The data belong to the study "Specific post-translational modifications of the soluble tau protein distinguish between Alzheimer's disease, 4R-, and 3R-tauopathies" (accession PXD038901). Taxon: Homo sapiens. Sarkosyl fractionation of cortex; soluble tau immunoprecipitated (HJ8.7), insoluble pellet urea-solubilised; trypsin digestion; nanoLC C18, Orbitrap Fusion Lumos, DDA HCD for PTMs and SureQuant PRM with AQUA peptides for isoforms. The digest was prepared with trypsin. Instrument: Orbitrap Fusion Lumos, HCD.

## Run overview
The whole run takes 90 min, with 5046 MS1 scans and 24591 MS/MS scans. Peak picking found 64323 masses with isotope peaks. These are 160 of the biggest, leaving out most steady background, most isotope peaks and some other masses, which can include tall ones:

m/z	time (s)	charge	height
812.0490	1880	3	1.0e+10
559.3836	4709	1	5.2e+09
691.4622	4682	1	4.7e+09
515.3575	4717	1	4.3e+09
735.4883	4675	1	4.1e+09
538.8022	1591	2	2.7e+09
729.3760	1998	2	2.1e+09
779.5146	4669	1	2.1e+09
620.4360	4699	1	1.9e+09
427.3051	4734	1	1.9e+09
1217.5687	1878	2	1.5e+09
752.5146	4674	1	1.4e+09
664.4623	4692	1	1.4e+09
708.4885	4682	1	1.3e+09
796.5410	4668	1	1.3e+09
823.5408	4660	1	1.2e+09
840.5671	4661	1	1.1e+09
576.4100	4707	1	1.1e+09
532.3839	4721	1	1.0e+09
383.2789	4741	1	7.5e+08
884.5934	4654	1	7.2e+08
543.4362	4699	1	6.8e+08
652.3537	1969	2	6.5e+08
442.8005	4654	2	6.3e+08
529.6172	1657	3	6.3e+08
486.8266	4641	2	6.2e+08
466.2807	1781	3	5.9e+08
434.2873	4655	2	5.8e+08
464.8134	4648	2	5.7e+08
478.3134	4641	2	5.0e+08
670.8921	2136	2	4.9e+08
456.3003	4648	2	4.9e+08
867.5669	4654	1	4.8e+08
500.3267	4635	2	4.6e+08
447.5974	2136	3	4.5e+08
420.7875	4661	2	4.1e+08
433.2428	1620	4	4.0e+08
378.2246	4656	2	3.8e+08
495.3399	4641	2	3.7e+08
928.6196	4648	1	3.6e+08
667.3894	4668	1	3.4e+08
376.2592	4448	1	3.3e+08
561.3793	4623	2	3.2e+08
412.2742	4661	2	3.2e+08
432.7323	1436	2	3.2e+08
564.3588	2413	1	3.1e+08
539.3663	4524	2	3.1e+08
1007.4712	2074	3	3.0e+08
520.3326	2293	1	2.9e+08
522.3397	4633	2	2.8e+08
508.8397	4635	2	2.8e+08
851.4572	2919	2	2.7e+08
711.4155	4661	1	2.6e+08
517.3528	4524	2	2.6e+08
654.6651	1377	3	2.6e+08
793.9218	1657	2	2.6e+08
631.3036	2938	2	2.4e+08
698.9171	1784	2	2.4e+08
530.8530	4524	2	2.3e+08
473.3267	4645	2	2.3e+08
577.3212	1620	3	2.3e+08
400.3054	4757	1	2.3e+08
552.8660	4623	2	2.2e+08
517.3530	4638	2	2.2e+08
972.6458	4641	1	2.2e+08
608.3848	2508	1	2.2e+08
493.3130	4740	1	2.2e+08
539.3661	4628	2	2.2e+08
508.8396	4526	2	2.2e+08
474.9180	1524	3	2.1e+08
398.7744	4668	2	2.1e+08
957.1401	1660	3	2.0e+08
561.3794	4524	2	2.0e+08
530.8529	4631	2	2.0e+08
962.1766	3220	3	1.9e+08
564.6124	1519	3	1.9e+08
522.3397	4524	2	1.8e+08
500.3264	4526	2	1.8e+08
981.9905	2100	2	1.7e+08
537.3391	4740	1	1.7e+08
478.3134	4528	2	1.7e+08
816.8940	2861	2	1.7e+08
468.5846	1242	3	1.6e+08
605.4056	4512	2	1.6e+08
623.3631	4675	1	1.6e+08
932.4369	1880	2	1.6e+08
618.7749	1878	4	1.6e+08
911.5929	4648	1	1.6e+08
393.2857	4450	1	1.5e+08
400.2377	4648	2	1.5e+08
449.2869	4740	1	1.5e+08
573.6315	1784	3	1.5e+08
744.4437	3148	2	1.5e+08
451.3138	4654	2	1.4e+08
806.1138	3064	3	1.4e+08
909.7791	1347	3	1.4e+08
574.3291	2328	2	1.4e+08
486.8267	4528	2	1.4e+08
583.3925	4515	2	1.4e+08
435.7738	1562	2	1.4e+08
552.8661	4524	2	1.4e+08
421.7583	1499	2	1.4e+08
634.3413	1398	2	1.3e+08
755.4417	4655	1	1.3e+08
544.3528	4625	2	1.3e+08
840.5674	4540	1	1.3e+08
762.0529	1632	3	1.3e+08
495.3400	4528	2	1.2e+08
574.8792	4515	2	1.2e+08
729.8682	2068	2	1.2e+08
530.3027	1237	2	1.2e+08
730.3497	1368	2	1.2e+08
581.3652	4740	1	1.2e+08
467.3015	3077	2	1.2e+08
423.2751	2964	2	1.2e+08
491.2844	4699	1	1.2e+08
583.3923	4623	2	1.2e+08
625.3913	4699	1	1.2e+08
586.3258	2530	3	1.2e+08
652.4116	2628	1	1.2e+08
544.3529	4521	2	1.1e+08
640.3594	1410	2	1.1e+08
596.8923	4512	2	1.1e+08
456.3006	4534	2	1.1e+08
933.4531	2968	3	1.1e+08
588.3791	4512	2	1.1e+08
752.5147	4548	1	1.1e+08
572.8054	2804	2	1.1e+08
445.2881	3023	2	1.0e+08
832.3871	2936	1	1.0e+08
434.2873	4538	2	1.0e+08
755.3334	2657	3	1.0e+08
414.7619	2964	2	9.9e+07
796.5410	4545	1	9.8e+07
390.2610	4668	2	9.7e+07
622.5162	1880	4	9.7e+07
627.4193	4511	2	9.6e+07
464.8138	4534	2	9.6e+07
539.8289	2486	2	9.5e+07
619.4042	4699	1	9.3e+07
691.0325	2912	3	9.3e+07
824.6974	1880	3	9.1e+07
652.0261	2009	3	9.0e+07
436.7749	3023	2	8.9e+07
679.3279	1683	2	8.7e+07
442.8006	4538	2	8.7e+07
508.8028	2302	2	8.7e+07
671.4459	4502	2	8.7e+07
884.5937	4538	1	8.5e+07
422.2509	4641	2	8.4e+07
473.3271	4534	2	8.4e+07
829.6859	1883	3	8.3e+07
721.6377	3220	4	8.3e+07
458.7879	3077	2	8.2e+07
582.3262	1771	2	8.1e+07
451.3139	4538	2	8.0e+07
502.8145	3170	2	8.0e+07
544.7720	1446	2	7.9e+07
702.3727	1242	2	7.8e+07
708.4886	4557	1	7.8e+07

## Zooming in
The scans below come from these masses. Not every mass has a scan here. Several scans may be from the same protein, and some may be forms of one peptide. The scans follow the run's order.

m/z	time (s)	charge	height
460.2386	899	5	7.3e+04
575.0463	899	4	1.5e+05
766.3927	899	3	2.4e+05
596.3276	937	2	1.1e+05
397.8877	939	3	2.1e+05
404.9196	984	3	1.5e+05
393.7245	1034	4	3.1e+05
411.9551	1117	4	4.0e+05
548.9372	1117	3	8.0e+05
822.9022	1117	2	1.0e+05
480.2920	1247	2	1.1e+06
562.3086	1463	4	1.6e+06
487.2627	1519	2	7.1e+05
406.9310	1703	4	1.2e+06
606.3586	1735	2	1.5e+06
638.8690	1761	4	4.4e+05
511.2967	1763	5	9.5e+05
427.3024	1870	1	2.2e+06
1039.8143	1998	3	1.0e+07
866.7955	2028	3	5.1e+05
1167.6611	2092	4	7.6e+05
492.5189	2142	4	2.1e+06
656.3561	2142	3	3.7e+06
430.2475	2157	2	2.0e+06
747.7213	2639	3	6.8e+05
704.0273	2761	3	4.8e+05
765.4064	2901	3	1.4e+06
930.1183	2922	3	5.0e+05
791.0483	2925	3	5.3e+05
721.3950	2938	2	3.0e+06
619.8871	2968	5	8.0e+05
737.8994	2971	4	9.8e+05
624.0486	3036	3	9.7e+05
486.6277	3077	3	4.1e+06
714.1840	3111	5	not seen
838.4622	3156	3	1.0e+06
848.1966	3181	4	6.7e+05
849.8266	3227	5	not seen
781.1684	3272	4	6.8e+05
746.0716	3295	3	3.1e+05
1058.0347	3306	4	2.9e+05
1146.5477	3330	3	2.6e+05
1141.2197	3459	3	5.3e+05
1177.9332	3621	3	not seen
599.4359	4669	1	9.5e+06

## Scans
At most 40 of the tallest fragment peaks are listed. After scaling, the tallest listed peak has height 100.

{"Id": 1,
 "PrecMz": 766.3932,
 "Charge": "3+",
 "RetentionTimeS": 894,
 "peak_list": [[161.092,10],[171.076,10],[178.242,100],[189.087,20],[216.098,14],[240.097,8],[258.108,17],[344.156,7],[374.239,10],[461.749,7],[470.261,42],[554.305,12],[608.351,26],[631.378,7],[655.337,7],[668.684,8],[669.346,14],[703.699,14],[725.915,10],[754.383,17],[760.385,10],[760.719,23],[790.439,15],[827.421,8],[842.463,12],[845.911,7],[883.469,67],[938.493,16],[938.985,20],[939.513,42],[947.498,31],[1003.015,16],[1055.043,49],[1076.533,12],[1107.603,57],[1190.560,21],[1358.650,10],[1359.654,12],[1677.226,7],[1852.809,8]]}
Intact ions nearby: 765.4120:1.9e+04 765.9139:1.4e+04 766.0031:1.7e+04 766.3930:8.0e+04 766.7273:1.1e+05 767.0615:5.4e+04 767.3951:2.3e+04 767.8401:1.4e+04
Likeliest peptide: STSQQGEESKKPAPPHPHLNK (prob. 99%)
Protein: Synapsin-3 (SYN3, O14994)
Peak assignments:
161.09	a2+
171.08	b2-H2O+
189.09	b2+
216.10	internal SQ
258.11	b3-H2O+
344.16	internal SQQ
374.24	y3+
461.75	y8-NH3++
470.26	y8++
554.31	y10++
608.35	y5+
703.70	y19+++
725.92	y13++
760.39	precursor-H2O+++
760.72	precursor-NH3+++
790.44	y14++
842.46	y7+
883.47	y16++
938.49	y17-H2O++
938.99	y17-NH3++
939.51	y8+
947.50	y17++
1003.02	y18-NH3++
1055.04	y19++
1107.60	y10+
1190.56	b11+
1358.65	b13+
1359.65	b13+ M+1

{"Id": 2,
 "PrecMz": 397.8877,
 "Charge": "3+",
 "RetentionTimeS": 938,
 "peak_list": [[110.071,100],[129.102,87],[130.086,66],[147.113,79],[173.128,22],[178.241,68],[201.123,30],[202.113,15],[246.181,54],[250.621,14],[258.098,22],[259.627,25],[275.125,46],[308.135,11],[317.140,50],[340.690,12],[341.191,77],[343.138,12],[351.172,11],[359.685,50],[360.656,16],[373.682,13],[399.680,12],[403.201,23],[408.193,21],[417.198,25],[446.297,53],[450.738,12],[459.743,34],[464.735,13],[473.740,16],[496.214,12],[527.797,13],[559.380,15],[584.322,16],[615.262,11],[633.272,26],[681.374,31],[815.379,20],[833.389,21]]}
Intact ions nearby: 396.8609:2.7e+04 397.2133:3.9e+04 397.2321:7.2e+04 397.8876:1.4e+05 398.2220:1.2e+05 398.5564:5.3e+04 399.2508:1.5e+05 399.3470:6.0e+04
Likeliest peptide: HHKDDISIVK (prob. 99%)
Protein: Translation initiation factor IF-2, mitochondrial (MTIF2, P46199)
Peak assignments:
110.07	immonium H
129.10	y1-H2O+
130.09	y1-NH3+
147.11	y1+
173.13	internal IS-CO
201.12	internal IS
202.11	b3++
246.18	y2+
250.62	b4-H2O++
259.63	b4++
275.13	b2+
308.14	b5-H2O++
317.14	b5++
373.68	b6++
408.19	b7-H2O++
417.20	b7++
446.30	y4+
464.74	b8-H2O++
473.74	b8++
496.21	internal HKDD
527.80	y9++
559.38	y5+
615.26	b5-H2O+
633.27	b5+
815.38	b7-H2O+
833.39	b7+

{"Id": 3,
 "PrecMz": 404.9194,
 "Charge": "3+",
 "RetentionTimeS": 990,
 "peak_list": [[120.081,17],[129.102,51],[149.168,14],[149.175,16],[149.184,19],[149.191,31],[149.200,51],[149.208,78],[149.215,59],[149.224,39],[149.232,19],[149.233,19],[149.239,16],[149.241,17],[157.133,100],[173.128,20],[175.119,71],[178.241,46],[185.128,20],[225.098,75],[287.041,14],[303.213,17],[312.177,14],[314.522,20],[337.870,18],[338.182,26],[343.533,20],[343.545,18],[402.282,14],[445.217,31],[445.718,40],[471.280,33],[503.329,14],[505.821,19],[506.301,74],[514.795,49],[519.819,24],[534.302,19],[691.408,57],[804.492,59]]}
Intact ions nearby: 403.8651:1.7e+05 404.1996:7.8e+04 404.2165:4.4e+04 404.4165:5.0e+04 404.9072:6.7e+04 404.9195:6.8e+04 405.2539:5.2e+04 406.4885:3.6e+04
Likeliest peptide: ALPRPIRPHR (prob. 90%)
Protein: TBC1 domain family member 9B (TBC1D9B, Q66K14)
Peak assignments:
157.13	a2+
175.12	y1+
185.13	b2+
312.18	y2+
343.55	y8+++
506.30	y8-NH3++
519.82	b9++

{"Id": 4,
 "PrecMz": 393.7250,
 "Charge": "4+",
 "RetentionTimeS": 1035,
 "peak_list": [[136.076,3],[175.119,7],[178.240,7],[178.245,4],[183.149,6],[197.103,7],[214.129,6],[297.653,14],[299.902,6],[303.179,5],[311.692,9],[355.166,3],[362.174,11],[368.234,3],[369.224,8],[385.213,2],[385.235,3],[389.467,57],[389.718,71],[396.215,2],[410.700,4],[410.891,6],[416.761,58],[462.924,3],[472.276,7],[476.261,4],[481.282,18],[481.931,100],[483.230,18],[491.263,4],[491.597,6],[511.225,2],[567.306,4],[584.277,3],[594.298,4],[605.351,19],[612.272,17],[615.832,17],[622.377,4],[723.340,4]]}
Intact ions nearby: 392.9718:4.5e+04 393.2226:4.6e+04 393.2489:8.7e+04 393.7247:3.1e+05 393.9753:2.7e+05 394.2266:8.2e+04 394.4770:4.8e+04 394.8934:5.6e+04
Likeliest peptide: KGRPGDEPLPRPPR (prob. 99%)
Protein: SHC-transforming protein 3 (SHC3, Q92529)
Peak assignments:
175.12	y1+
214.13	internal GR
297.65	b6-NH3++
303.18	y5-NH3++
311.69	y5++
362.17	b7-NH3++
368.23	y6++
369.22	y3+
389.47	precursor-NH3++++
389.72	precursor-NH3++++ M+1
410.70	b8-NH3++
410.89	y11+++
416.76	y7++
462.92	y12+++
472.28	y8-H2O++
481.28	y8++
481.93	y13+++
567.31	y10++
594.30	b6-NH3+
605.35	y5-NH3+
615.83	y11++
622.38	y5+
723.34	b7-NH3+

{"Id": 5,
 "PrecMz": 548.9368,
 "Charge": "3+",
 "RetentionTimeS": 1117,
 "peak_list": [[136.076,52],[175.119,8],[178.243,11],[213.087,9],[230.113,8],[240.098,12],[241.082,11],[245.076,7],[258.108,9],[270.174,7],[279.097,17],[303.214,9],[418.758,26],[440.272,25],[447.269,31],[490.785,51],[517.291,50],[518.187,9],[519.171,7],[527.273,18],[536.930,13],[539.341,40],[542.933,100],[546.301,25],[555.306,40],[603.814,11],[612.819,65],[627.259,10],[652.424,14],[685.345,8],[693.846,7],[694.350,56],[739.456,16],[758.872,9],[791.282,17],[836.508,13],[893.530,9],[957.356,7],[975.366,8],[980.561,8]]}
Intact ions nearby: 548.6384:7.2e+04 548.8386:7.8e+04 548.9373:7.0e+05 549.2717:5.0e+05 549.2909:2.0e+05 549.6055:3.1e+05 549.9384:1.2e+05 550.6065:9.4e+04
Likeliest peptide: QEYDESGPSIVHRK (prob. 99%)
Protein: Actin, cytoplasmic 2 (ACTG1, P63261) (or a close relative)
Peak assignments:
136.08	immonium Y
230.11	a2+
240.10	b2-H2O+
241.08	b2-NH3+
245.08	internal DE
258.11	b2+
270.17	y4++
279.10	internal YD
303.21	y2+
418.76	y7++
440.27	y3+
447.27	y8++
490.79	y9++
518.19	b4-H2O+
519.17	b4-NH3+
539.34	y4+
542.93	precursor-H2O+++
546.30	y10-H2O++
555.31	y10++
603.81	y11-H2O++
612.82	y11++
652.42	y5+
685.35	y12-H2O++
694.35	y12++
739.46	y6+
758.87	y13++
791.28	b7-H2O+
836.51	y7+
893.53	y8+
975.37	b9-H2O+
980.56	y9+

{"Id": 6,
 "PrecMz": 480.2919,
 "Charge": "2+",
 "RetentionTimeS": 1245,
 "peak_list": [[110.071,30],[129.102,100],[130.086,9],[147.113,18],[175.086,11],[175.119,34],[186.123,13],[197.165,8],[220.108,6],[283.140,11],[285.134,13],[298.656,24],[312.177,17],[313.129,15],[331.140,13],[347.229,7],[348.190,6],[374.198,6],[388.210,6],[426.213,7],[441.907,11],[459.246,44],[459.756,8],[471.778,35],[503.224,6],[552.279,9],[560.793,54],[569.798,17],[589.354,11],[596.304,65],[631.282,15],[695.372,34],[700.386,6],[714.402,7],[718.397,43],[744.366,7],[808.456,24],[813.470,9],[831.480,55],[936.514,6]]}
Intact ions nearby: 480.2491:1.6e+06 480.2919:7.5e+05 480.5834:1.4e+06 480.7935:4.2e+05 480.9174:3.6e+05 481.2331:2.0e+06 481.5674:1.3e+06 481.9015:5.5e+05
Likeliest peptide: KLELETVK (prob. 99%)
Protein: Band 4.1-like protein 4B (EPB41L4B, Q9H329)
Peak assignments:
129.10	y1-H2O+
130.09	y1-NH3+
147.11	y1+
347.23	y3+
459.25	y4-NH3+
471.78	precursor-NH3++
589.35	y5+
700.39	y6-H2O+
714.40	b6+
718.40	y6+
813.47	b7+
831.48	y7+

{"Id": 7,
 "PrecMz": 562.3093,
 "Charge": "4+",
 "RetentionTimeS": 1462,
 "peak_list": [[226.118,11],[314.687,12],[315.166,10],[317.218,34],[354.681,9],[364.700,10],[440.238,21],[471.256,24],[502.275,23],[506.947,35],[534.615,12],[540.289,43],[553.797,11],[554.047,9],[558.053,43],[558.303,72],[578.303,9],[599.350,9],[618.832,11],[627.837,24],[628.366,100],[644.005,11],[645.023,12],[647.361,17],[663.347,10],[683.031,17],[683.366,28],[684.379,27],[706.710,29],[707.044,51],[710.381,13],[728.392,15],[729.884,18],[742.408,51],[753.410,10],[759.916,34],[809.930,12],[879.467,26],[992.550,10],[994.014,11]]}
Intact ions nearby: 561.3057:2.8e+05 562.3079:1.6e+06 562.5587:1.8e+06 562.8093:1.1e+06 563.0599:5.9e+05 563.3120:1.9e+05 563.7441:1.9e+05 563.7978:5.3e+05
Likeliest peptide: KADGVKEPQTTVIHNPVDGIK (prob. 99%)
Protein: Isoform 6 of Calcium/calmodulin-dependent protein kinase type II subunit beta (CAMK2B, Q13554-6)
Peak assignments:
226.12	internal PQ
314.69	y6++
315.17	b3+
317.22	y3+
364.70	b7++
440.24	y8++
471.26	b5+
502.28	b14+++
506.95	y14+++
540.29	b15+++
558.05	precursor-NH3++++
558.30	precursor-NH3++++ M+1
578.30	b11++
599.35	b6+
618.83	b12-H2O++
627.84	b12++
628.37	y6+
644.01	b18+++
647.36	y12++
683.03	y19+++
683.37	y19+++ M+1
684.38	b13++
706.71	y20+++
707.04	y20+++ M+1
710.38	b7-H2O+
728.39	b7+
742.41	y7+
759.92	y14++
809.93	b15++
879.47	y8+
992.55	y9+
994.01	b19++

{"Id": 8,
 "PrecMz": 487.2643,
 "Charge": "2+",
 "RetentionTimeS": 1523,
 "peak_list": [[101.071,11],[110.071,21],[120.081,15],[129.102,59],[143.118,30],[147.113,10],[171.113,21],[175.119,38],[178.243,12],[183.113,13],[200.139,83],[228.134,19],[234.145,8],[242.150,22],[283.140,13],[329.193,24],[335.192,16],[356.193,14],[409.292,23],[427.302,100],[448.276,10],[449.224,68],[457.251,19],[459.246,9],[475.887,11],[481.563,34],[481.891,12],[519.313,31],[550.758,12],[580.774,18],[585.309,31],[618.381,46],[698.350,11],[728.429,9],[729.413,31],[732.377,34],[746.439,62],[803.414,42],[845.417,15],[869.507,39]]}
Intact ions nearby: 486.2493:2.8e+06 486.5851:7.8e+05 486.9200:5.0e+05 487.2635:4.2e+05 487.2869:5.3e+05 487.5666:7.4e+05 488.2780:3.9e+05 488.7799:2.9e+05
Likeliest peptide: GLAFQQPGR (prob. 99%)
Protein: Cyclin-dependent kinase 18 (CDK18, Q07002)
Peak assignments:
101.07	immonium Q
120.08	immonium F
143.12	a2+
171.11	b2+
175.12	y1+
242.15	b3+
283.14	internal QPG
329.19	y3+
457.25	y4+
585.31	y5+
732.38	y6+
803.41	y7+
Looks chimeric with: NLQVALTSK (2+, m/z 487.29): y1+ 147.11, b2+ 228.13, y2+ 234.15, y3+ 335.19, b3+ 356.19, y4+ 448.28, y5+ 519.31, y6+ 618.38, y7+ 746.44

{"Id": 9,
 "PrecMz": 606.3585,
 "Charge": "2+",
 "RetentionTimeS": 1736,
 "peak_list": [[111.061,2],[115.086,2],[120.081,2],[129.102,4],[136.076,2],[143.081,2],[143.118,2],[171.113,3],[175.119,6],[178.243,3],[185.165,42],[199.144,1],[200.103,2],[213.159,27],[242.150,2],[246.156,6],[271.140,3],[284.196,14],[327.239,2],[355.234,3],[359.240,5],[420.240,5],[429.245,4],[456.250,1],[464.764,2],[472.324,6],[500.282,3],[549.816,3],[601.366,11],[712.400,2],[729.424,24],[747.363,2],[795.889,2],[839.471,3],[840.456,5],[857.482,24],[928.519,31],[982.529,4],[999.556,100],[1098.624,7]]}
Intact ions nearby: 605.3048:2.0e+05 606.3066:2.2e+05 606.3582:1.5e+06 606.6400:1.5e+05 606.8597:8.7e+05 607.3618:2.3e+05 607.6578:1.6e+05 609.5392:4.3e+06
Likeliest peptide: LAIGAGQELLAR (prob. 75%) / IGIAQVWLPSK (prob. 10%) / none of these (prob. 15%)
Peak assignments, taking the likeliest candidate:
175.12	y1+
242.15	internal AIG
246.16	y2+
327.24	a4+
355.23	b4+
359.24	y3+
420.24	y8-H2O++
429.25	y8++
472.32	y4+
549.82	y11++
601.37	y5+
712.40	y6-NH3+
729.42	y6+
839.47	y8-H2O+
840.46	y8-NH3+
857.48	y8+
1098.62	y11+

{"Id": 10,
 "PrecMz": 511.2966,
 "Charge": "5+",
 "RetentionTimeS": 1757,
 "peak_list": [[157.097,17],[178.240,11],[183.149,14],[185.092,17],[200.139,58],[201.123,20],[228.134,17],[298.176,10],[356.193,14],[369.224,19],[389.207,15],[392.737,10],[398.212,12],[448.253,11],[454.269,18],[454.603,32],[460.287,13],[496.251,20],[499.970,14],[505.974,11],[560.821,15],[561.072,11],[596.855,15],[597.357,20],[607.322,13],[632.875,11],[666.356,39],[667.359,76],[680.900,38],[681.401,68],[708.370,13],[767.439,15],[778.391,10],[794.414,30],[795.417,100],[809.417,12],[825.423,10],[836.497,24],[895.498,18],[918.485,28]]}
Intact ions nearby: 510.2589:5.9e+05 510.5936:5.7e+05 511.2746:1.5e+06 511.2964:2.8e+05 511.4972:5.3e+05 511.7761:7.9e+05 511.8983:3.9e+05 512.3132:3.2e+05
Likeliest peptide: SPIPIRVETAQPAVEKPEIKPPR (prob. 90%)
Protein: Band 4.1-like protein 4B (EPB41L4B, Q9H329)
Peak assignments:
157.10	a2+
185.09	b2+
298.18	b3+
369.22	y3+
454.27	y12+++
596.86	y10++
597.36	y10++ M+1
680.90	y12++
836.50	y7+
895.50	y16++
Looks chimeric with: NLQGISSFR (2+, m/z 511.28): b2+ 228.13, b3+ 356.19, y4+ 496.25, y6+ 666.36, y7+ 794.41

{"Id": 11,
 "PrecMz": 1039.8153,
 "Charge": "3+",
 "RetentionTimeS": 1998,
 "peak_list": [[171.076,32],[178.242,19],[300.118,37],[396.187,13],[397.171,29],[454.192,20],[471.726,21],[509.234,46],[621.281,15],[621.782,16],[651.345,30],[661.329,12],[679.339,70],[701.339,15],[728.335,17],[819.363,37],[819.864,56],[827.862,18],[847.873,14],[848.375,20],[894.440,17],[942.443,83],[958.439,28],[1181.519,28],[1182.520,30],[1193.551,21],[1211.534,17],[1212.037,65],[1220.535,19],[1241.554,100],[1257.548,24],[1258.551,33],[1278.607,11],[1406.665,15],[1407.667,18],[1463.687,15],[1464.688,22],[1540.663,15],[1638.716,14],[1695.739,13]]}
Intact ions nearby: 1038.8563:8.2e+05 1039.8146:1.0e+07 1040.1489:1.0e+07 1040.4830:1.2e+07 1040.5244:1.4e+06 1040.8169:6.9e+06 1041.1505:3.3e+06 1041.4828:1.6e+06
Likeliest peptide: not identified

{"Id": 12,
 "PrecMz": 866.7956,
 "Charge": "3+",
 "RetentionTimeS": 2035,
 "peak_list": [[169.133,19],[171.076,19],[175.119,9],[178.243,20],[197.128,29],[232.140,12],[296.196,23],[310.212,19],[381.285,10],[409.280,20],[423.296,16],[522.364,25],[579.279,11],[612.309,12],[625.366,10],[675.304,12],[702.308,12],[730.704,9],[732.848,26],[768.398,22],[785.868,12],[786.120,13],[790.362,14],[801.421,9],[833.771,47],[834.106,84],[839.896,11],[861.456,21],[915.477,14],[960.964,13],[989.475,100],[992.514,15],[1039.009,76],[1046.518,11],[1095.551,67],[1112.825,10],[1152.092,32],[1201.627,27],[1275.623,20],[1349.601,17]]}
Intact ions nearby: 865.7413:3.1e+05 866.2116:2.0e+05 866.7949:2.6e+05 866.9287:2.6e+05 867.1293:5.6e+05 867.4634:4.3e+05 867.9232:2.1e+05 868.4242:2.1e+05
Likeliest peptide: VPVILVGNKVDLESEREVSSSEGR (prob. 90%)
Protein: Ras-related protein Rap-2a (RAP2A, P10114)
Peak assignments:
169.13	a2+
175.12	y1+
197.13	b2+
232.14	y2+
296.20	b3+
310.21	internal PVI
381.29	a4+
409.28	b4+
423.30	internal PVIL
522.36	b5+
732.85	y13++
768.40	y21+++
790.36	y14++
801.42	y22+++
833.77	y23+++
834.11	y23+++ M+1
839.90	y15++
960.96	y17++
989.48	y18++
1039.01	y19++
1095.55	y20++
1152.09	y21++
1201.63	y22++

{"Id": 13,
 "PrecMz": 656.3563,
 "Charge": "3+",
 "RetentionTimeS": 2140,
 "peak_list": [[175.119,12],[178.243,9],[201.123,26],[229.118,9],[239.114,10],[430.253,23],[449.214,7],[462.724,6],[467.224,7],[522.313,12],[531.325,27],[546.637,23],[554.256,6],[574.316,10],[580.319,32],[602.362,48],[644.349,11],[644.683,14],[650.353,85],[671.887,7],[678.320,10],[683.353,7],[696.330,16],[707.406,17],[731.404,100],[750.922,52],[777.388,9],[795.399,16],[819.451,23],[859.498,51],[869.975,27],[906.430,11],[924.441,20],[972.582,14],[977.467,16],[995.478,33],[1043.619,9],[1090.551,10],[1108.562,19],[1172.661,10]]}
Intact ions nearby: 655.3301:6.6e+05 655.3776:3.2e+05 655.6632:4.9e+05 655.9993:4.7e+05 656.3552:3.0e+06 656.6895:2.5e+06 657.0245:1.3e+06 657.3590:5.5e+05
Likeliest peptide: EVTHSAAVEALKEAGSIVR (prob. 99%)
Protein: Disks large homolog 4 (DLG4, P78352)
Peak assignments:
175.12	y1+
201.12	a2+
229.12	b2+
239.11	internal TH
430.25	y8++
449.21	b4-H2O+
462.72	b9++
467.22	b4+
522.31	y10++
531.33	y5+
546.64	y16+++
554.26	b5+
580.32	y17+++
602.36	y6+
650.35	precursor-H2O+++
671.89	y13++
678.32	b7-H2O+
683.35	b13++
696.33	b7+
707.41	y14++
731.40	y7+
750.92	y15++
777.39	b8-H2O+
795.40	b8+
819.45	y16++
859.50	y8+
869.98	y17++
906.43	b9-H2O+
924.44	b9+
972.58	y9+
977.47	b10-H2O+
995.48	b10+
1043.62	y10+
1090.55	b11-H2O+
1108.56	b11+
1172.66	y11+

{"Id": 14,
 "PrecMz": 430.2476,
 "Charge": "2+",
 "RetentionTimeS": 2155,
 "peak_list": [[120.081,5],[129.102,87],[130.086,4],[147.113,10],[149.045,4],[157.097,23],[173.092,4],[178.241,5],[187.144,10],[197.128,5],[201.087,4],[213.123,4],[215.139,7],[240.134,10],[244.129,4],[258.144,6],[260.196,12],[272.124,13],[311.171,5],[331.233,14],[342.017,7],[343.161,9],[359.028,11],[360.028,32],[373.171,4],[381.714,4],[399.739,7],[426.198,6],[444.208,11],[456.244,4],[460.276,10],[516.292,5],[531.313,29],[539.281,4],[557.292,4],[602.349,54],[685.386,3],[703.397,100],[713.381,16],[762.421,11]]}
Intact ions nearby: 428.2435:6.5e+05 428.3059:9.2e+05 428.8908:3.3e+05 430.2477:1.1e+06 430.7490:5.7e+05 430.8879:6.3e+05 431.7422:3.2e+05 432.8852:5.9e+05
Likeliest peptide: VGDALKEK (prob. 70%) / none of these (prob. 30%)
Protein: Protein Wnt-5a (WNT5A, P41221), if the peptide is right
Peak assignments:
129.10	a2+
130.09	y1-NH3+
147.11	y1+
157.10	b2+
244.13	a3+
258.14	y2-H2O+
272.12	b3+
343.16	b4+
456.24	b5+
685.39	y6-H2O+
703.40	y6+
713.38	b7+

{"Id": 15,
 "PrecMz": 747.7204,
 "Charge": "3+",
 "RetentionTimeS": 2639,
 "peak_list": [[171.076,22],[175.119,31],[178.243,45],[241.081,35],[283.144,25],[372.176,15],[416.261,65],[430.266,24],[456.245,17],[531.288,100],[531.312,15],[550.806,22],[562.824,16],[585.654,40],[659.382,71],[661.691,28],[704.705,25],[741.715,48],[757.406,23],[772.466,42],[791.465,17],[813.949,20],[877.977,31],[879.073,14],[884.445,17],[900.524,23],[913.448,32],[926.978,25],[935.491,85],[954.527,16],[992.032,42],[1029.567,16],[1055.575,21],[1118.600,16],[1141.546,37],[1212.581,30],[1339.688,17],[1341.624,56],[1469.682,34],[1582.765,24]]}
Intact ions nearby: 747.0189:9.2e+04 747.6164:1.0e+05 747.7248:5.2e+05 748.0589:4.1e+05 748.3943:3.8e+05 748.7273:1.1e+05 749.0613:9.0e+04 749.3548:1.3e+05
Likeliest peptide: LEQQVDELEGALEQERKAR (prob. 45%) / none of these (prob. 55%)
Protein: Myosin-15 (MYH15, Q9Y2K3), if the peptide is right
Peak assignments:
175.12	y1+
372.18	internal ELE
550.81	y9++
659.38	y5+
741.72	precursor-H2O+++
926.98	y16-H2O++
1029.57	y8+
1141.55	b10+
1212.58	b11+
1582.77	b14+

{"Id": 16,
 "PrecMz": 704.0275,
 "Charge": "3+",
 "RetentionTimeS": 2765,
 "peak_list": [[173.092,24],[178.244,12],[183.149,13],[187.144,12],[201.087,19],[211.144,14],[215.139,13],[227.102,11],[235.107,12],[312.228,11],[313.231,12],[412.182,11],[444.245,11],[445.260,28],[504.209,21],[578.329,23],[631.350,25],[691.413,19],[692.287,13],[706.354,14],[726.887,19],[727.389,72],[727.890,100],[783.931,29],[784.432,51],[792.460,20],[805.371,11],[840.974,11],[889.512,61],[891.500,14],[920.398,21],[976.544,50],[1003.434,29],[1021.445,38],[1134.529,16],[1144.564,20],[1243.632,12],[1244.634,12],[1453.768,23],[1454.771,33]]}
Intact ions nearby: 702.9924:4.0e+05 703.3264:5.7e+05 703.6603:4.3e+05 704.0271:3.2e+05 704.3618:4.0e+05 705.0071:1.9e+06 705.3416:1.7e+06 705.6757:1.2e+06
Likeliest peptide: KFN[Deamidated]GEDIDTISPTLGFNIK (prob. 90%)
Protein: ADP-ribosylation factor-like protein 2 (ARL2, P36404)
Peak assignments:
445.26	y8++
578.33	y5+
691.41	y6+
692.29	b6+
792.46	y7+
805.37	b7+
889.51	y8+
920.40	b8+
976.54	y9+
1003.43	b9-H2O+
1021.45	b9+
1134.53	b10+

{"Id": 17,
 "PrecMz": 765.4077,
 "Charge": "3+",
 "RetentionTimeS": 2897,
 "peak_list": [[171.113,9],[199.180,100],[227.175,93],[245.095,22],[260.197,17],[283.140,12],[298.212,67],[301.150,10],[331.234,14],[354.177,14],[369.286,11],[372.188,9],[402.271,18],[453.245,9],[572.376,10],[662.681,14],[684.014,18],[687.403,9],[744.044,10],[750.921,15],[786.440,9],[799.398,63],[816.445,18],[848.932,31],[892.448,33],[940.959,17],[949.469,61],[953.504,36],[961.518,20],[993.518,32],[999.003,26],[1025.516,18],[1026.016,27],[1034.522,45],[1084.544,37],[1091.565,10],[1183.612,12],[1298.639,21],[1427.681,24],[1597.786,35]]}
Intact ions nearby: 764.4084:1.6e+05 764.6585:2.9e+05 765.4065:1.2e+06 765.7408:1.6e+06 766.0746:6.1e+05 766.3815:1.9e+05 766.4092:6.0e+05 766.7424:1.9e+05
Likeliest peptide: ILAVNSVGLEDVMHEDAVAALK (prob. 99%)
Protein: Disks large homolog 4 (DLG4, P78352)
Peak assignments:
171.11	internal AV
199.18	a2+
227.18	b2+
260.20	y2+
283.14	internal VNS-H2O
298.21	b3+
301.15	internal VNS
331.23	y3+
372.19	internal AVNS
402.27	y4+
572.38	y6+
687.40	y7+
799.40	y15++
816.45	y8+
848.93	y16++
892.45	y17++
940.96	y18-NH3++
949.47	y18++
953.50	y9+
999.00	y19++
1025.52	y20-H2O++
1026.02	y20-NH3++
1034.52	y20++
1084.54	y10+
1183.61	y11+
1298.64	y12+
1427.68	y13+
1597.79	y15+

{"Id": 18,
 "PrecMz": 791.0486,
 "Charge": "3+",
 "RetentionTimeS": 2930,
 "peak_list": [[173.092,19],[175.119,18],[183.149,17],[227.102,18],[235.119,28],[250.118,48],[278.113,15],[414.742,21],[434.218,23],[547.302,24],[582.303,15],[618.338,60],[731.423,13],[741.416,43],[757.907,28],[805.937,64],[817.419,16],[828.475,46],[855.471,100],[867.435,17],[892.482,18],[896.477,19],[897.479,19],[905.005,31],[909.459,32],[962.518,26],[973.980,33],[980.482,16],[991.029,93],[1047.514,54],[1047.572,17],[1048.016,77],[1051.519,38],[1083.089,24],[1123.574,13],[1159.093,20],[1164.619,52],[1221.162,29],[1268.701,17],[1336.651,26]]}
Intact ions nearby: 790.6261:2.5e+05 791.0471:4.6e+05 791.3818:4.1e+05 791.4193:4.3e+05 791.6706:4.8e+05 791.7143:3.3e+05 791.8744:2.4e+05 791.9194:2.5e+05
Likeliest peptide: NYFESTDGLIWVVDSADRQR (prob. 90%)
Protein: ADP-ribosylation factor-like protein 2 (ARL2, P36404)
Peak assignments:
175.12	y1+
250.12	a2+
278.11	b2+
757.91	y13++
909.46	y16++
973.98	y17++
1047.51	y18++
1048.02	y18++ M+1
Looks chimeric with: EATSVPHIYAIGDVVEGRPELTPIAIMAGR (4+, m/z 791.42): y4+ 434.22, y5+ 547.30, y6+ 618.34, y7+ 731.42, y8+ 828.48, y12+ 1268.70

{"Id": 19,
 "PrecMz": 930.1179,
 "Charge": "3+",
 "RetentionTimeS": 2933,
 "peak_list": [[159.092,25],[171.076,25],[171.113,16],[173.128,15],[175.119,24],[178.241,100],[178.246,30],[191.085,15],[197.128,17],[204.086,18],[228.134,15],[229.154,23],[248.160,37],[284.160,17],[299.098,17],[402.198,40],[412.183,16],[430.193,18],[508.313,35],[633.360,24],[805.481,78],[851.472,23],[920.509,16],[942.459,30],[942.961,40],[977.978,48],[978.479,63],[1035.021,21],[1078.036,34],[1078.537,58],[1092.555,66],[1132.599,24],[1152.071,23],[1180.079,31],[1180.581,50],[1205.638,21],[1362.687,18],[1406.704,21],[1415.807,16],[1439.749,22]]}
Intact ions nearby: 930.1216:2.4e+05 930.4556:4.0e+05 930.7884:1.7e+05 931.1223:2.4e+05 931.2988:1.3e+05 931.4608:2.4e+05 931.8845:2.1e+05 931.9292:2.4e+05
Likeliest peptide: GN[Deamidated]SGLGFSIAGGTDNPHIGDDPSIFITK (prob. 85%) / none of these (prob. 15%)
Protein: Disks large homolog 4 (DLG4, P78352)
Peak assignments:
228.13	internal GLG
248.16	y2+
299.10	b4-H2O+
402.20	a5+
412.18	b5-H2O+
430.19	b5+
508.31	y4+
805.48	y7+
920.51	y8+
942.46	y18++
942.96	y18++ M+1
977.98	y19++
978.48	y19++ M+1
1078.04	y21++
1078.54	y21++ M+1
1092.56	y10+
1180.08	y23++
1180.58	y23++ M+1
1205.64	y11+
1439.75	y13+

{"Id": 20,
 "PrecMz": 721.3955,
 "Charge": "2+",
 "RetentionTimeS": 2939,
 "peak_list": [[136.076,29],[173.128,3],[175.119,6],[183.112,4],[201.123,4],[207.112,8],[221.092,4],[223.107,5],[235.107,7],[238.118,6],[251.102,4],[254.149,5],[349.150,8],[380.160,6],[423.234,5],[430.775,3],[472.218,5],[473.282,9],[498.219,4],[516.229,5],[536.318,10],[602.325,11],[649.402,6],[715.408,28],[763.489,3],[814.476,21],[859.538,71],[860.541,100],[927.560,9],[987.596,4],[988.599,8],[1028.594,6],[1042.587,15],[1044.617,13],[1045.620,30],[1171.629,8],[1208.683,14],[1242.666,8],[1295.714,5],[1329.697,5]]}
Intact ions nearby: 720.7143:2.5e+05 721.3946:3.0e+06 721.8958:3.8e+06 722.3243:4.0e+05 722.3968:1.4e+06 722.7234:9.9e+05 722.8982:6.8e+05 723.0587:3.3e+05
Likeliest peptide: FSYGQPLILTFR (prob. 99%)
Protein: Laminin subunit gamma-3 (LAMC3, Q9Y6N6)
Peak assignments:
136.08	immonium Y
175.12	y1+
207.11	a2+
235.11	b2+
349.15	internal YGQ
380.16	b3-H2O+
423.23	y3+
536.32	y4+
649.40	y5+
859.54	y7+
987.60	y8+
1044.62	y9+
Looks chimeric with: LSAEDLVLEGAGLR (2+, m/z 721.90): b2+ 201.12, y5+ 473.28, b5+ 516.23, y6+ 602.33, y7+ 715.41, y8+ 814.48, y9+ 927.56, y10+ 1042.59, y11+ 1171.63, y12+ 1242.67, y13+ 1329.70

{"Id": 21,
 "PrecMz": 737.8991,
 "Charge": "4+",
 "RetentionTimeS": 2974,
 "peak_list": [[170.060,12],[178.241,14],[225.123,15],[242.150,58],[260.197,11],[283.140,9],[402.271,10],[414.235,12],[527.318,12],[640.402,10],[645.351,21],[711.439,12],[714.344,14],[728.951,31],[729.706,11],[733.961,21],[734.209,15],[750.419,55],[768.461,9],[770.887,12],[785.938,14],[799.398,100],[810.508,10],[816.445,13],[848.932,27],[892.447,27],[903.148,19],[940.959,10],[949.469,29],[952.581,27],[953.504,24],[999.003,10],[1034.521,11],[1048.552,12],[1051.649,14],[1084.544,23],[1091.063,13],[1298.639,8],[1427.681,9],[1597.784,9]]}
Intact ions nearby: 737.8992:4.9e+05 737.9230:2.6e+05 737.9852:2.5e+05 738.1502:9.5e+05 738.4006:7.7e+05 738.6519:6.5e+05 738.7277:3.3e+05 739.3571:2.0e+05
Relative to scan 17, this peptide measures about 654.37 Da heavier. Shared peaks include that scan's y13+, y15+, y15++, y16++, y17++, y18++, y19++ and y20++. Moved by the same mass: that scan's b3+ to 952.58 (b9+ here).
Likeliest peptide: LQIGDKILAVNSVGLEDVMHEDAVAALK (prob. 99%)
Protein: Disks large homolog 4 (DLG4, P78352)
Peak assignments:
225.12	b2-NH3+
242.15	b2+
260.20	y2+
402.27	y4+
414.24	internal IGDK
714.34	y13++
768.46	b7+
770.89	y14++
799.40	y15++
816.45	y8+
848.93	y16++
892.45	y17++
903.15	y26+++
940.96	y18-NH3++
949.47	y18++
952.58	b9+
953.50	y9+
999.00	y19++
1034.52	y20++
1051.65	b10+
1084.54	y10+
1091.06	y21++
1298.64	y12+
1427.68	y13+
1597.78	y15+

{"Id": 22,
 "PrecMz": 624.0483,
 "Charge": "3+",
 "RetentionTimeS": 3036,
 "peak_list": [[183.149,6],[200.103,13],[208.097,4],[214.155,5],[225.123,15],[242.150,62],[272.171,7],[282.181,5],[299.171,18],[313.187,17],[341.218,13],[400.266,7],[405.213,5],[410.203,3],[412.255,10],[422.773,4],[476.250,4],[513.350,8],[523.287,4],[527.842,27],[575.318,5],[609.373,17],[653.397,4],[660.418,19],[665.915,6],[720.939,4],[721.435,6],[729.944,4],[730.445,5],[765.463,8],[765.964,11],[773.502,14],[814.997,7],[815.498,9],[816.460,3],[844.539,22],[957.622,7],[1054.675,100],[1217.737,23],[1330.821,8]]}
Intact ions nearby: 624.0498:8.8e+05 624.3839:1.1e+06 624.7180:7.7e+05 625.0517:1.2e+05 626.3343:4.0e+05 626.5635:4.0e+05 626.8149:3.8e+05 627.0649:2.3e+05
Likeliest peptide: LQVAQLYPIAIFIKPR (prob. 99%)
Protein: Disks large homolog 2 (DLG2, Q15700)
Peak assignments:
200.10	internal AQ
214.16	a2+
225.12	b2-NH3+
242.15	b2+
272.17	y2+
282.18	internal PIA
299.17	internal QVA
313.19	internal AQL
341.22	b3+
400.27	y3+
405.21	internal QLY
412.26	b4+
422.77	y7++
476.25	internal AQLY
513.35	y4+
523.29	b5-NH3+
527.84	y9++
609.37	y10++
653.40	b6+
660.42	y5+
665.92	y11++
721.44	y12-NH3++
729.94	y12++
730.45	y12++ M+1
765.46	y13++
765.96	y13++ M+1
773.50	y6+
815.00	y14++
815.50	y14++ M+1
816.46	b7+
844.54	y7+
957.62	y8+
1054.68	y9+
1217.74	y10+
1330.82	y11+

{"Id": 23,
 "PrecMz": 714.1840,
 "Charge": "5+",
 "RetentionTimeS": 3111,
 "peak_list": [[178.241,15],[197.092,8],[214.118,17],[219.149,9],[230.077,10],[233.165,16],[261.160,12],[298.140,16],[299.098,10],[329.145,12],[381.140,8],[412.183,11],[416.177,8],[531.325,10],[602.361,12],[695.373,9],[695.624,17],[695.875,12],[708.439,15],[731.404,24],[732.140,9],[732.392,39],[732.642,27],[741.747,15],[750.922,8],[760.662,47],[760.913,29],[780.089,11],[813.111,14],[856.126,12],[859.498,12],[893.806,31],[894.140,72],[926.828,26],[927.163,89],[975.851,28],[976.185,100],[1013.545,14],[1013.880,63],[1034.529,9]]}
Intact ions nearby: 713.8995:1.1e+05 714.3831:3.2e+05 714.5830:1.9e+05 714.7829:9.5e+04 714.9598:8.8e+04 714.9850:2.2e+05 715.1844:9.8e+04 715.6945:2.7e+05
Compared with scan 13, this peptide measures about 1599.84 Da heavier. Recurring here: that scan's y5+, y6+, y7+, y8+ and y15++.
Likeliest peptide: VNDSILFVNEVDVREVTHSAAVEALKEAGSIVR (prob. 90%)
Protein: Disks large homolog 4 (DLG4, P78352)
Peak assignments:
197.09	b2-NH3+
214.12	b2+
329.15	b3+
416.18	b4+
531.33	y5+
602.36	y6+
731.40	y7+
750.92	y15++
859.50	y8+
893.81	y25+++
894.14	y25+++ M+1
926.83	y26+++
975.85	y27+++
1013.55	y28+++

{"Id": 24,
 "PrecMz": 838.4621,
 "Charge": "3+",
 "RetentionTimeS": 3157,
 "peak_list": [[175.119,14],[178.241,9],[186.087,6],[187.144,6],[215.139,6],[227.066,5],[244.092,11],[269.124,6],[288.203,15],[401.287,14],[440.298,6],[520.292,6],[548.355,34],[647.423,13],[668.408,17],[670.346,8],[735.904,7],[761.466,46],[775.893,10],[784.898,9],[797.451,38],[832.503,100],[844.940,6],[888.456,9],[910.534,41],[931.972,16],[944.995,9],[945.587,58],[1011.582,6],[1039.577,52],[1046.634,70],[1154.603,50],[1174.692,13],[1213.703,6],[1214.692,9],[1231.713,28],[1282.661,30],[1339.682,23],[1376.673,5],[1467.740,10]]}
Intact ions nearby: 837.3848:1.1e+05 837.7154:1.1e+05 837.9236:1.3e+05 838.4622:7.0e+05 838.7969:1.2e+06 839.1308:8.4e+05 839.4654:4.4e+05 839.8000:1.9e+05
Likeliest peptide: GLLRVEELEDQGQTLANVFILR (prob. 99%)
Protein: Ephexin-1 (NGEF, Q8N5V2)
Peak assignments:
175.12	y1+
186.09	internal QG
187.14	internal TL-CO
215.14	internal TL
244.09	internal DQ
288.20	y2+
401.29	y3+
440.30	b4+
520.29	b9++
548.36	y4+
647.42	y5+
668.41	b6+
670.35	b12++
761.47	y6+
775.89	b14-H2O++
784.90	b14++
797.45	b7+
832.50	y7+
910.53	b8+
945.59	y8+
1011.58	a9+
1039.58	b9+
1046.63	y9+
1154.60	b10+
1174.69	y10+
1213.70	y11-H2O+
1214.69	y11-NH3+
1231.71	y11+
1282.66	b11+
1339.68	b12+
1467.74	b13+

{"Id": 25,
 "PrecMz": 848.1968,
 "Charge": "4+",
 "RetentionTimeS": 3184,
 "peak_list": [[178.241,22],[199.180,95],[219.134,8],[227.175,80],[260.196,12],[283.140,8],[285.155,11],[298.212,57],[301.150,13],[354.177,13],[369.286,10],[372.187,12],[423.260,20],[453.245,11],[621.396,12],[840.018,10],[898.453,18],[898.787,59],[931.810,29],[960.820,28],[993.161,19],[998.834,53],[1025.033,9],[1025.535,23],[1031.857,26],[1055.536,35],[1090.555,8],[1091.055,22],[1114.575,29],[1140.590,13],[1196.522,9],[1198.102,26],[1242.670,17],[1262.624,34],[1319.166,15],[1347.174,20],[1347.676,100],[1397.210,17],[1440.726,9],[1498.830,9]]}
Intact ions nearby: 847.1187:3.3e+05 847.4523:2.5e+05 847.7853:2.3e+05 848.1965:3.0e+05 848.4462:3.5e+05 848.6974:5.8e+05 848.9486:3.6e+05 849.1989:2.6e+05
Against scan 17, this peptide measures about 1095.56 Da heavier. Shared peaks include scan 17's b2+, b3+ and y2+. Moved by the same mass, divided by the ion's charge: that scan's y15++ to 1347.17 (y24++ here).
Likeliest peptide: ILAVNSVGLEDVMHEDAVAALKNTYDVVYLK (prob. 90%)
Protein: Disks large homolog 4 (DLG4, P78352)
Peak assignments:
199.18	a2+
227.18	b2+
260.20	y2+
283.14	internal VNS-H2O
285.16	internal AVN
298.21	b3+
301.15	internal VNS
372.19	internal AVNS
423.26	y3+
621.40	y5+
898.45	y24+++
1025.03	y18++
1090.56	y19++
1091.06	y19++ M+1
1114.58	y9+
1242.67	y10+
1319.17	b25-NH3++
1347.17	y24++

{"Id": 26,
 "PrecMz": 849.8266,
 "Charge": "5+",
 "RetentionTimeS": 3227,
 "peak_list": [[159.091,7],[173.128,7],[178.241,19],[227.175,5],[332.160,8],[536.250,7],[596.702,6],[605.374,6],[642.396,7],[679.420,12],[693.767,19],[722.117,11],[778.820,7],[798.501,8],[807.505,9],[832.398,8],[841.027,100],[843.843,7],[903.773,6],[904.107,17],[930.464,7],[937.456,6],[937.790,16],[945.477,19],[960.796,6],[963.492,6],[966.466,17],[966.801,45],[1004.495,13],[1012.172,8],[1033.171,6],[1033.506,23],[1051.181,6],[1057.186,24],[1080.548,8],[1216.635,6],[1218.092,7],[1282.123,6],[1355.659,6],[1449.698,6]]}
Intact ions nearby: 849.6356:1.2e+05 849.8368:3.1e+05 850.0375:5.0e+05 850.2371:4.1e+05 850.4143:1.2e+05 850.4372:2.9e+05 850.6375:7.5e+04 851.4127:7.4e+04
Likeliest peptide: YSVWIGGSILASLSTFQQM[Oxidation]WISKQ[Deamidated]EYDESGPSIVHRK (prob. 25%) / YSVWIGGSILASLSTFQQ[Deamidated]M[Oxidation]WISKQEYDESGPSIVHRK (prob. 25%) / YSVWIGGSILASLSTFQQ[Deamidated]MW[Oxidation]ISKQEYDESGPSIVHRK (prob. 10%) / YSVWIGGSILASLSTFQQM[Oxidation]WISKQEYDESGPSIVHR[Deamidated]K (prob. 5%) / none of these (prob. 35%)
These differ only in where the modification sits.
Protein: Actin, cytoplasmic 2 (ACTG1, P63261) (or a close relative), if the peptide is right
Peak assignments, taking the likeliest candidate:
159.09	immonium W
227.18	internal IL
332.16	b3-H2O+
536.25	b4+
832.40	b8-H2O+
904.11	y22+++
937.79	y23+++
963.49	b9+
966.80	y24+++
1004.50	y25+++
1033.51	y26+++
1057.19	y27+++
1080.55	y18++
1216.64	b12-H2O+
1218.09	y20++
1282.12	y21++
1355.66	y22++
1449.70	y24++

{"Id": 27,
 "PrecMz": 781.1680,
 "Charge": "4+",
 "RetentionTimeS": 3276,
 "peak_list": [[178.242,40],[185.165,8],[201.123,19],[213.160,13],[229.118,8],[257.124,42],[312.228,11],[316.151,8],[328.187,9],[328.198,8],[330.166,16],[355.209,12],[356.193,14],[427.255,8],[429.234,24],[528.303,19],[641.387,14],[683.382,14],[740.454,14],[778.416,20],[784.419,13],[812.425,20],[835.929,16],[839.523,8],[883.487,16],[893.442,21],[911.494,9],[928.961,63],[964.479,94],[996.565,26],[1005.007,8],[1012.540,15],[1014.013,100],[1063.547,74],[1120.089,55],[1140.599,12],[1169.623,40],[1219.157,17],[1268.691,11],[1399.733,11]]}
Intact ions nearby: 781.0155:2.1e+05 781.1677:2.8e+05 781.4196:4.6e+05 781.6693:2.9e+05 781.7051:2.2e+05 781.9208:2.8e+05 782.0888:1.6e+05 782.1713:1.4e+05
Likeliest peptide: GAQVTDIVVLVVAADDGVMKQTVESIQHAK (prob. 99%)
Protein: Translation initiation factor IF-2, mitochondrial (MTIF2, P46199)
Peak assignments:
185.17	internal IV-CO
201.12	y2-NH3+
213.16	internal IV
229.12	internal DI
257.12	b3+
312.23	internal IVV
316.15	internal VTD
328.19	internal DIV
328.20	a4+
330.17	internal TDI
355.21	y3+
356.19	b4+
427.26	internal DIVV
429.23	internal VTDI
683.38	y6+
778.42	y14++
784.42	b8+
812.43	y7+
835.93	y15++
883.49	b9+
893.44	y16++
911.49	y8+
928.96	y17++
964.48	y18++
996.57	b10+
1005.01	y19-H2O++
1012.54	y9+
1014.01	y19++
1063.55	y20++
1120.09	y21++
1140.60	y10+
1169.62	y22++
1219.16	y23++
1268.69	y11+
1399.73	y12+

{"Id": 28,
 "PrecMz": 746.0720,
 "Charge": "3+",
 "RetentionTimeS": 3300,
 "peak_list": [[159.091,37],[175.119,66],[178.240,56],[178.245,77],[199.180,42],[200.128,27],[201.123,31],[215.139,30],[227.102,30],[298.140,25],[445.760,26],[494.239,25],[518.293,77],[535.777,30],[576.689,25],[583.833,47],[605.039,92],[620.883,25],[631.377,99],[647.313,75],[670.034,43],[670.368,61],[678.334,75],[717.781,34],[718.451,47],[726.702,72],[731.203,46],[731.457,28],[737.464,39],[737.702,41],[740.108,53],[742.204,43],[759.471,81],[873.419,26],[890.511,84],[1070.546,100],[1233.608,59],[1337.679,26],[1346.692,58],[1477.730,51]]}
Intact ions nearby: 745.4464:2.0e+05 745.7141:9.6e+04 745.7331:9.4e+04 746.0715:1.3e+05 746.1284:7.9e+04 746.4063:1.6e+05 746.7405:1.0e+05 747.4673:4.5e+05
Likeliest peptide: LDLAGRDLTDYLMKILTER (prob. 90%)
Protein: Actin, cytoplasmic 2 (ACTG1, P63261) (or a close relative)
Peak assignments:
175.12	y1+
201.12	a2+
215.14	internal LT
445.76	y7++
518.29	y4+
535.78	b10++
583.83	y9++
631.38	y5+
670.03	y17+++
670.37	y17+++ M+1
759.47	y6+
890.51	y7+
1070.55	b10+
1233.61	b11+
1346.69	b12+
1477.73	b13+

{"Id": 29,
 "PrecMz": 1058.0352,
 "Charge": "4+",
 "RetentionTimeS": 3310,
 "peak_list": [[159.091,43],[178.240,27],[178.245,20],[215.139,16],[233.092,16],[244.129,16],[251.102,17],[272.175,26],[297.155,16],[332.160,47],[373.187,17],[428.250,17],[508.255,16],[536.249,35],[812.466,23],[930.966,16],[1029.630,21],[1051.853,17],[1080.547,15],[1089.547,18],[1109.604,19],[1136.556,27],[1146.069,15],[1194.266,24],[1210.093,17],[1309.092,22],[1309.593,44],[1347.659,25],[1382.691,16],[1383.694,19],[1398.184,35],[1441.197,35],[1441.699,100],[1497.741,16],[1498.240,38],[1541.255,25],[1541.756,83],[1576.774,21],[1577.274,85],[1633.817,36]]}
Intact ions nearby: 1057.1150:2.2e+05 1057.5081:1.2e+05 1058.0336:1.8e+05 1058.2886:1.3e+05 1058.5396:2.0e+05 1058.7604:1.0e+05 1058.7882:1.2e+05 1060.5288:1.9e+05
Likeliest peptide: YSVWIGGSILASLSTFQQMWISKQ[Deamidated]EYDESGPSIVHRK (prob. 80%) / none of these (prob. 20%)
Protein: Actin, cytoplasmic 2 (ACTG1, P63261) (or a close relative), if the peptide is right
Peak assignments:
159.09	immonium W
233.09	b2-H2O+
251.10	b2+
332.16	b3-H2O+
373.19	internal SVW
508.26	a4+
536.25	b4+
930.97	y16++
1051.85	y27+++
1080.55	y18++
1089.55	y28+++
1109.60	y10+
1146.07	y19++
1194.27	y32+++
1210.09	y20++
1347.66	y22++
1398.18	y23++
1441.70	y24++
1498.24	y25++
1541.76	y26++
1577.27	y27++
1633.82	y28++

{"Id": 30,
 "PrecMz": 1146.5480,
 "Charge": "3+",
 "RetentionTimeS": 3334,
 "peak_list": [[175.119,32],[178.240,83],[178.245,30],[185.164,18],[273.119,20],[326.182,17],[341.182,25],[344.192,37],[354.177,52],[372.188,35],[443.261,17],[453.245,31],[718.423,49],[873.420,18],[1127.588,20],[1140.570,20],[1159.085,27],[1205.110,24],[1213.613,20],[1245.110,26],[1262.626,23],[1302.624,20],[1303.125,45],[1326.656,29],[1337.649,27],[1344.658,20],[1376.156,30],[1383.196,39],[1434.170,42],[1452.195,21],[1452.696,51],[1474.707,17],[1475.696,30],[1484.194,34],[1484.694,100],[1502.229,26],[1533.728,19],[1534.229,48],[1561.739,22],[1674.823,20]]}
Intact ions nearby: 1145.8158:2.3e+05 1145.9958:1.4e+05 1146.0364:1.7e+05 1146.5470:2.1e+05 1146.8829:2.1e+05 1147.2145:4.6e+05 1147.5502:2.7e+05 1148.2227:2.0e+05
Likeliest peptide: GTGGVVTDFDGDGMLDLILSHGESM[Oxidation]AQPLSVFR (prob. 90%)
Protein: Cartilage acidic protein 1 (CRTAC1, Q9NQ79)
Peak assignments:
175.12	y1+
273.12	b4+
344.19	a5+
354.18	b5-H2O+
372.19	b5+
453.25	b6-H2O+
718.42	y6+
1159.09	y21++
1245.11	y23++
1262.63	y11-H2O+
1302.62	y24++
1303.13	y24++ M+1
1337.65	y12+
1376.16	y25++
1452.20	y27-CH4SO++
1452.70	y27-CH4SO++ M+1
1474.71	y13+
1484.19	y27++
1484.69	y27++ M+1
1533.73	y28++
1534.23	y28++ M+1
1561.74	y14+
1674.82	y15+

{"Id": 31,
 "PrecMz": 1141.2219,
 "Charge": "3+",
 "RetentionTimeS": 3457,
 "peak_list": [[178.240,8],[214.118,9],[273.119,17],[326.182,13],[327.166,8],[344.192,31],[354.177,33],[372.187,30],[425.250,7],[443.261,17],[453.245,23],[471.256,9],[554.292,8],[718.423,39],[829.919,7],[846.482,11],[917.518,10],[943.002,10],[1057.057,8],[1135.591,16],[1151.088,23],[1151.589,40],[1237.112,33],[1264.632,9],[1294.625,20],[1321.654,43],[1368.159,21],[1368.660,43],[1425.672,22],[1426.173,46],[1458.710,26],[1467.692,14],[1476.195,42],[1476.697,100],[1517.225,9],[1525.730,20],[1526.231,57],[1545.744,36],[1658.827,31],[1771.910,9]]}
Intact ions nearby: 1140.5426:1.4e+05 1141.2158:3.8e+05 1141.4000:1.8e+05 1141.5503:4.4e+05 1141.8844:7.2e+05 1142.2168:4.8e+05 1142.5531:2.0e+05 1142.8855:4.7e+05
Against scan 30, the neutral mass is about 15.98 Da lighter. Recurring here: scan 30's b4+, b5+ and y6+. Moved by the same mass, divided by the ion's charge: scan 30's y12+ to 1321.65, y13+ to 1458.71, y14+ to 1545.74, y15+ to 1658.83, y21++ to 1151.09.
Likeliest peptide: GTGGVVTDFDGDGMLDLILSHGESMAQPLSVFR (prob. 99%)
Protein: Cartilage acidic protein 1 (CRTAC1, Q9NQ79)
Peak assignments:
214.12	internal GGV
273.12	b4+
344.19	a5+
354.18	b5-H2O+
372.19	b5+
443.26	a6+
453.25	b6-H2O+
471.26	b6+
554.29	b7-H2O+
718.42	y6+
829.92	y15++
846.48	y7+
917.52	y8+
943.00	y17++
1057.06	y19++
1135.59	y10+
1151.09	y21++
1151.59	y21++ M+1
1237.11	y23++
1264.63	y11+
1294.63	y24++
1321.65	y12+
1368.16	y25++
1368.66	y25++ M+1
1425.67	y26++
1426.17	y26++ M+1
1458.71	y13+
1467.69	y27-NH3++
1476.20	y27++
1476.70	y27++ M+1
1517.23	y28-NH3++
1525.73	y28++
1526.23	y28++ M+1
1545.74	y14+
1658.83	y15+
1771.91	y16+

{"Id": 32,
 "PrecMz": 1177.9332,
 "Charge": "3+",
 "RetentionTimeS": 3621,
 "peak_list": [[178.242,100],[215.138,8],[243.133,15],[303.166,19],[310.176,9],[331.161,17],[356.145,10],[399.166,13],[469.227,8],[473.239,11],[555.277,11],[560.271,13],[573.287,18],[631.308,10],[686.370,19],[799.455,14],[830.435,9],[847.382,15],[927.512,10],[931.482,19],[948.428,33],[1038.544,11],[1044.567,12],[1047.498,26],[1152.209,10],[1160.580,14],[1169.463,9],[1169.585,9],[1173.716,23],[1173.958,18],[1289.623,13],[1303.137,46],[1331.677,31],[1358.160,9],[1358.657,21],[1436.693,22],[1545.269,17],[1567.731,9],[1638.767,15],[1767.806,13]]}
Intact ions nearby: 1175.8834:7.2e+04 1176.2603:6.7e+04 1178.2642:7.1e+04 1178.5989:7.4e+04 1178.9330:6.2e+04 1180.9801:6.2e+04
Likeliest peptide: SSGVLEILQPEEIKLQEAMFELVTSEASYYK (prob. 99%)
Protein: Ephexin-1 (NGEF, Q8N5V2)
Peak assignments:
215.14	internal LE-CO
243.13	internal LE
303.17	a4+
310.18	y2+
331.16	b4+
356.15	internal PEE
469.23	internal PEEI
473.24	y3+
555.28	b6-H2O+
560.27	y4+
573.29	b6+
631.31	y5+
686.37	b7+
799.46	b8+
847.38	y7+
927.51	b9+
948.43	y8+
1047.50	y9+
1160.58	y10+
1289.62	y11+
1303.14	y22++
1358.16	y23-H2O++
1358.66	y23-NH3++
1436.69	y12+
1567.73	y13+
1638.77	y14+
1767.81	y15+

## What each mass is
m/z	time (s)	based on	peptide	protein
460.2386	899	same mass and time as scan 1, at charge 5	STSQQGEESKKPAPPHPHLNK	SYN3
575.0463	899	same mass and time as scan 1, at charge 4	STSQQGEESKKPAPPHPHLNK	SYN3
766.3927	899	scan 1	STSQQGEESKKPAPPHPHLNK	SYN3
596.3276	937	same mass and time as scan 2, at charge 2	HHKDDISIVK	MTIF2
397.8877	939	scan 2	HHKDDISIVK	MTIF2
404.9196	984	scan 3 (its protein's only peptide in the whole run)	ALPRPIRPHR	TBC1D9B (rests on one peptide)
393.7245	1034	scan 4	KGRPGDEPLPRPPR	SHC3
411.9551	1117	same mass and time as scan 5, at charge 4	QEYDESGPSIVHRK	ACTG1 (or a close relative)
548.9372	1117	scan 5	QEYDESGPSIVHRK	ACTG1 (or a close relative)
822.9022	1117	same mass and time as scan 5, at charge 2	QEYDESGPSIVHRK	ACTG1 (or a close relative)
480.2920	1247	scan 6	KLELETVK	EPB41L4B
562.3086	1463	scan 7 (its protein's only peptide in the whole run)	KADGVKEPQTTVIHNPVDGIK	CAMK2B (rests on one peptide)
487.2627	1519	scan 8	GLAFQQPGR	CDK18
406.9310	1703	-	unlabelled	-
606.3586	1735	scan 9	LAIGAGQELLAR (uncertain)	-
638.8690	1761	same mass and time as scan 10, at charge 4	SPIPIRVETAQPAVEKPEIKPPR	EPB41L4B
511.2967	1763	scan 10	SPIPIRVETAQPAVEKPEIKPPR	EPB41L4B
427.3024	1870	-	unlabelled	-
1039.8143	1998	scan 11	unlabelled	-
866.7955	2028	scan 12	VPVILVGNKVDLESEREVSSSEGR	RAP2A
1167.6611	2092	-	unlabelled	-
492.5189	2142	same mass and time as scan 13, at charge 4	EVTHSAAVEALKEAGSIVR	DLG4
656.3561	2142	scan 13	EVTHSAAVEALKEAGSIVR	DLG4
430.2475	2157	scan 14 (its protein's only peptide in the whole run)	VGDALKEK (uncertain)	WNT5A, if the peptide is right (rests on one peptide)
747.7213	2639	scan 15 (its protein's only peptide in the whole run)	LEQQVDELEGALEQERKAR (only a guess)	MYH15, if the peptide is right (rests on one peptide)
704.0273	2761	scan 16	KFN[Deamidated]GEDIDTISPTLGFNIK	ARL2
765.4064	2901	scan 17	ILAVNSVGLEDVMHEDAVAALK	DLG4
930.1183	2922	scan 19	GN[Deamidated]SGLGFSIAGGTDNPHIGDDPSIFITK	DLG4
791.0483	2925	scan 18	NYFESTDGLIWVVDSADRQR	ARL2
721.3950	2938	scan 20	FSYGQPLILTFR	LAMC3
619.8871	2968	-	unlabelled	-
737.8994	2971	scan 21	LQIGDKILAVNSVGLEDVMHEDAVAALK	DLG4
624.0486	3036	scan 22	LQVAQLYPIAIFIKPR	DLG2
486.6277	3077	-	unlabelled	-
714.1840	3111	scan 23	VNDSILFVNEVDVREVTHSAAVEALKEAGSIVR	DLG4
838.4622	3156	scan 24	GLLRVEELEDQGQTLANVFILR	NGEF
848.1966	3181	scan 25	ILAVNSVGLEDVMHEDAVAALKNTYDVVYLK	DLG4
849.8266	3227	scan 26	YSVWIGGSILASLSTFQQM[Oxidation]WISKQ[Deamidated]EYDESGPSIVHRK (only a guess)	ACTG1 (or a close relative), if the peptide is right
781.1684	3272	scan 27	GAQVTDIVVLVVAADDGVMKQTVESIQHAK	MTIF2
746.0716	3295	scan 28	LDLAGRDLTDYLMKILTER	ACTG1 (or a close relative)
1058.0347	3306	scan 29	YSVWIGGSILASLSTFQQMWISKQ[Deamidated]EYDESGPSIVHRK (uncertain)	ACTG1 (or a close relative), if the peptide is right
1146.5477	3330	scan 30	GTGGVVTDFDGDGMLDLILSHGESM[Oxidation]AQPLSVFR	CRTAC1
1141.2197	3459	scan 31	GTGGVVTDFDGDGMLDLILSHGESMAQPLSVFR	CRTAC1
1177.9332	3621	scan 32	SSGVLEILQPEEIKLQEAMFELVTSEASYYK	NGEF
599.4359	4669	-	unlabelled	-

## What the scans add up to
- Scans 2 and 27: 2 peptides of Translation initiation factor IF-2, mitochondrial (MTIF2, P46199). These scans cover residues 248-277 and 678-687 of its 727 residues.
- Scans 5 and 28: 2 peptides of Actin, cytoplasmic 2 (ACTG1, P63261). These scans cover residues 178-196 and 360-373 of its 375 residues. Each could also come from a close relative. Scans 26 and 29 may belong here too.
- Scans 6 and 10: 2 peptides of Band 4.1-like protein 4B (EPB41L4B, Q9H329). These scans cover residues 563-570 and 650-672 of its 900 residues.
- Scans 13, 17, 19, 21, 23 and 25: 6 peptides of Disks large homolog 4 (DLG4, P78352). These scans cover residues 71-98, 113-145 and 206-242 of its 724 residues.
- Scans 16 and 18: 2 peptides of ADP-ribosylation factor-like protein 2 (ARL2, P36404). These scans cover residues 35-53 and 79-98 of its 184 residues.
- Scans 24 and 32: 2 peptides of Ephexin-1 (NGEF, Q8N5V2). These scans cover residues 260-290 and 546-567 of its 710 residues.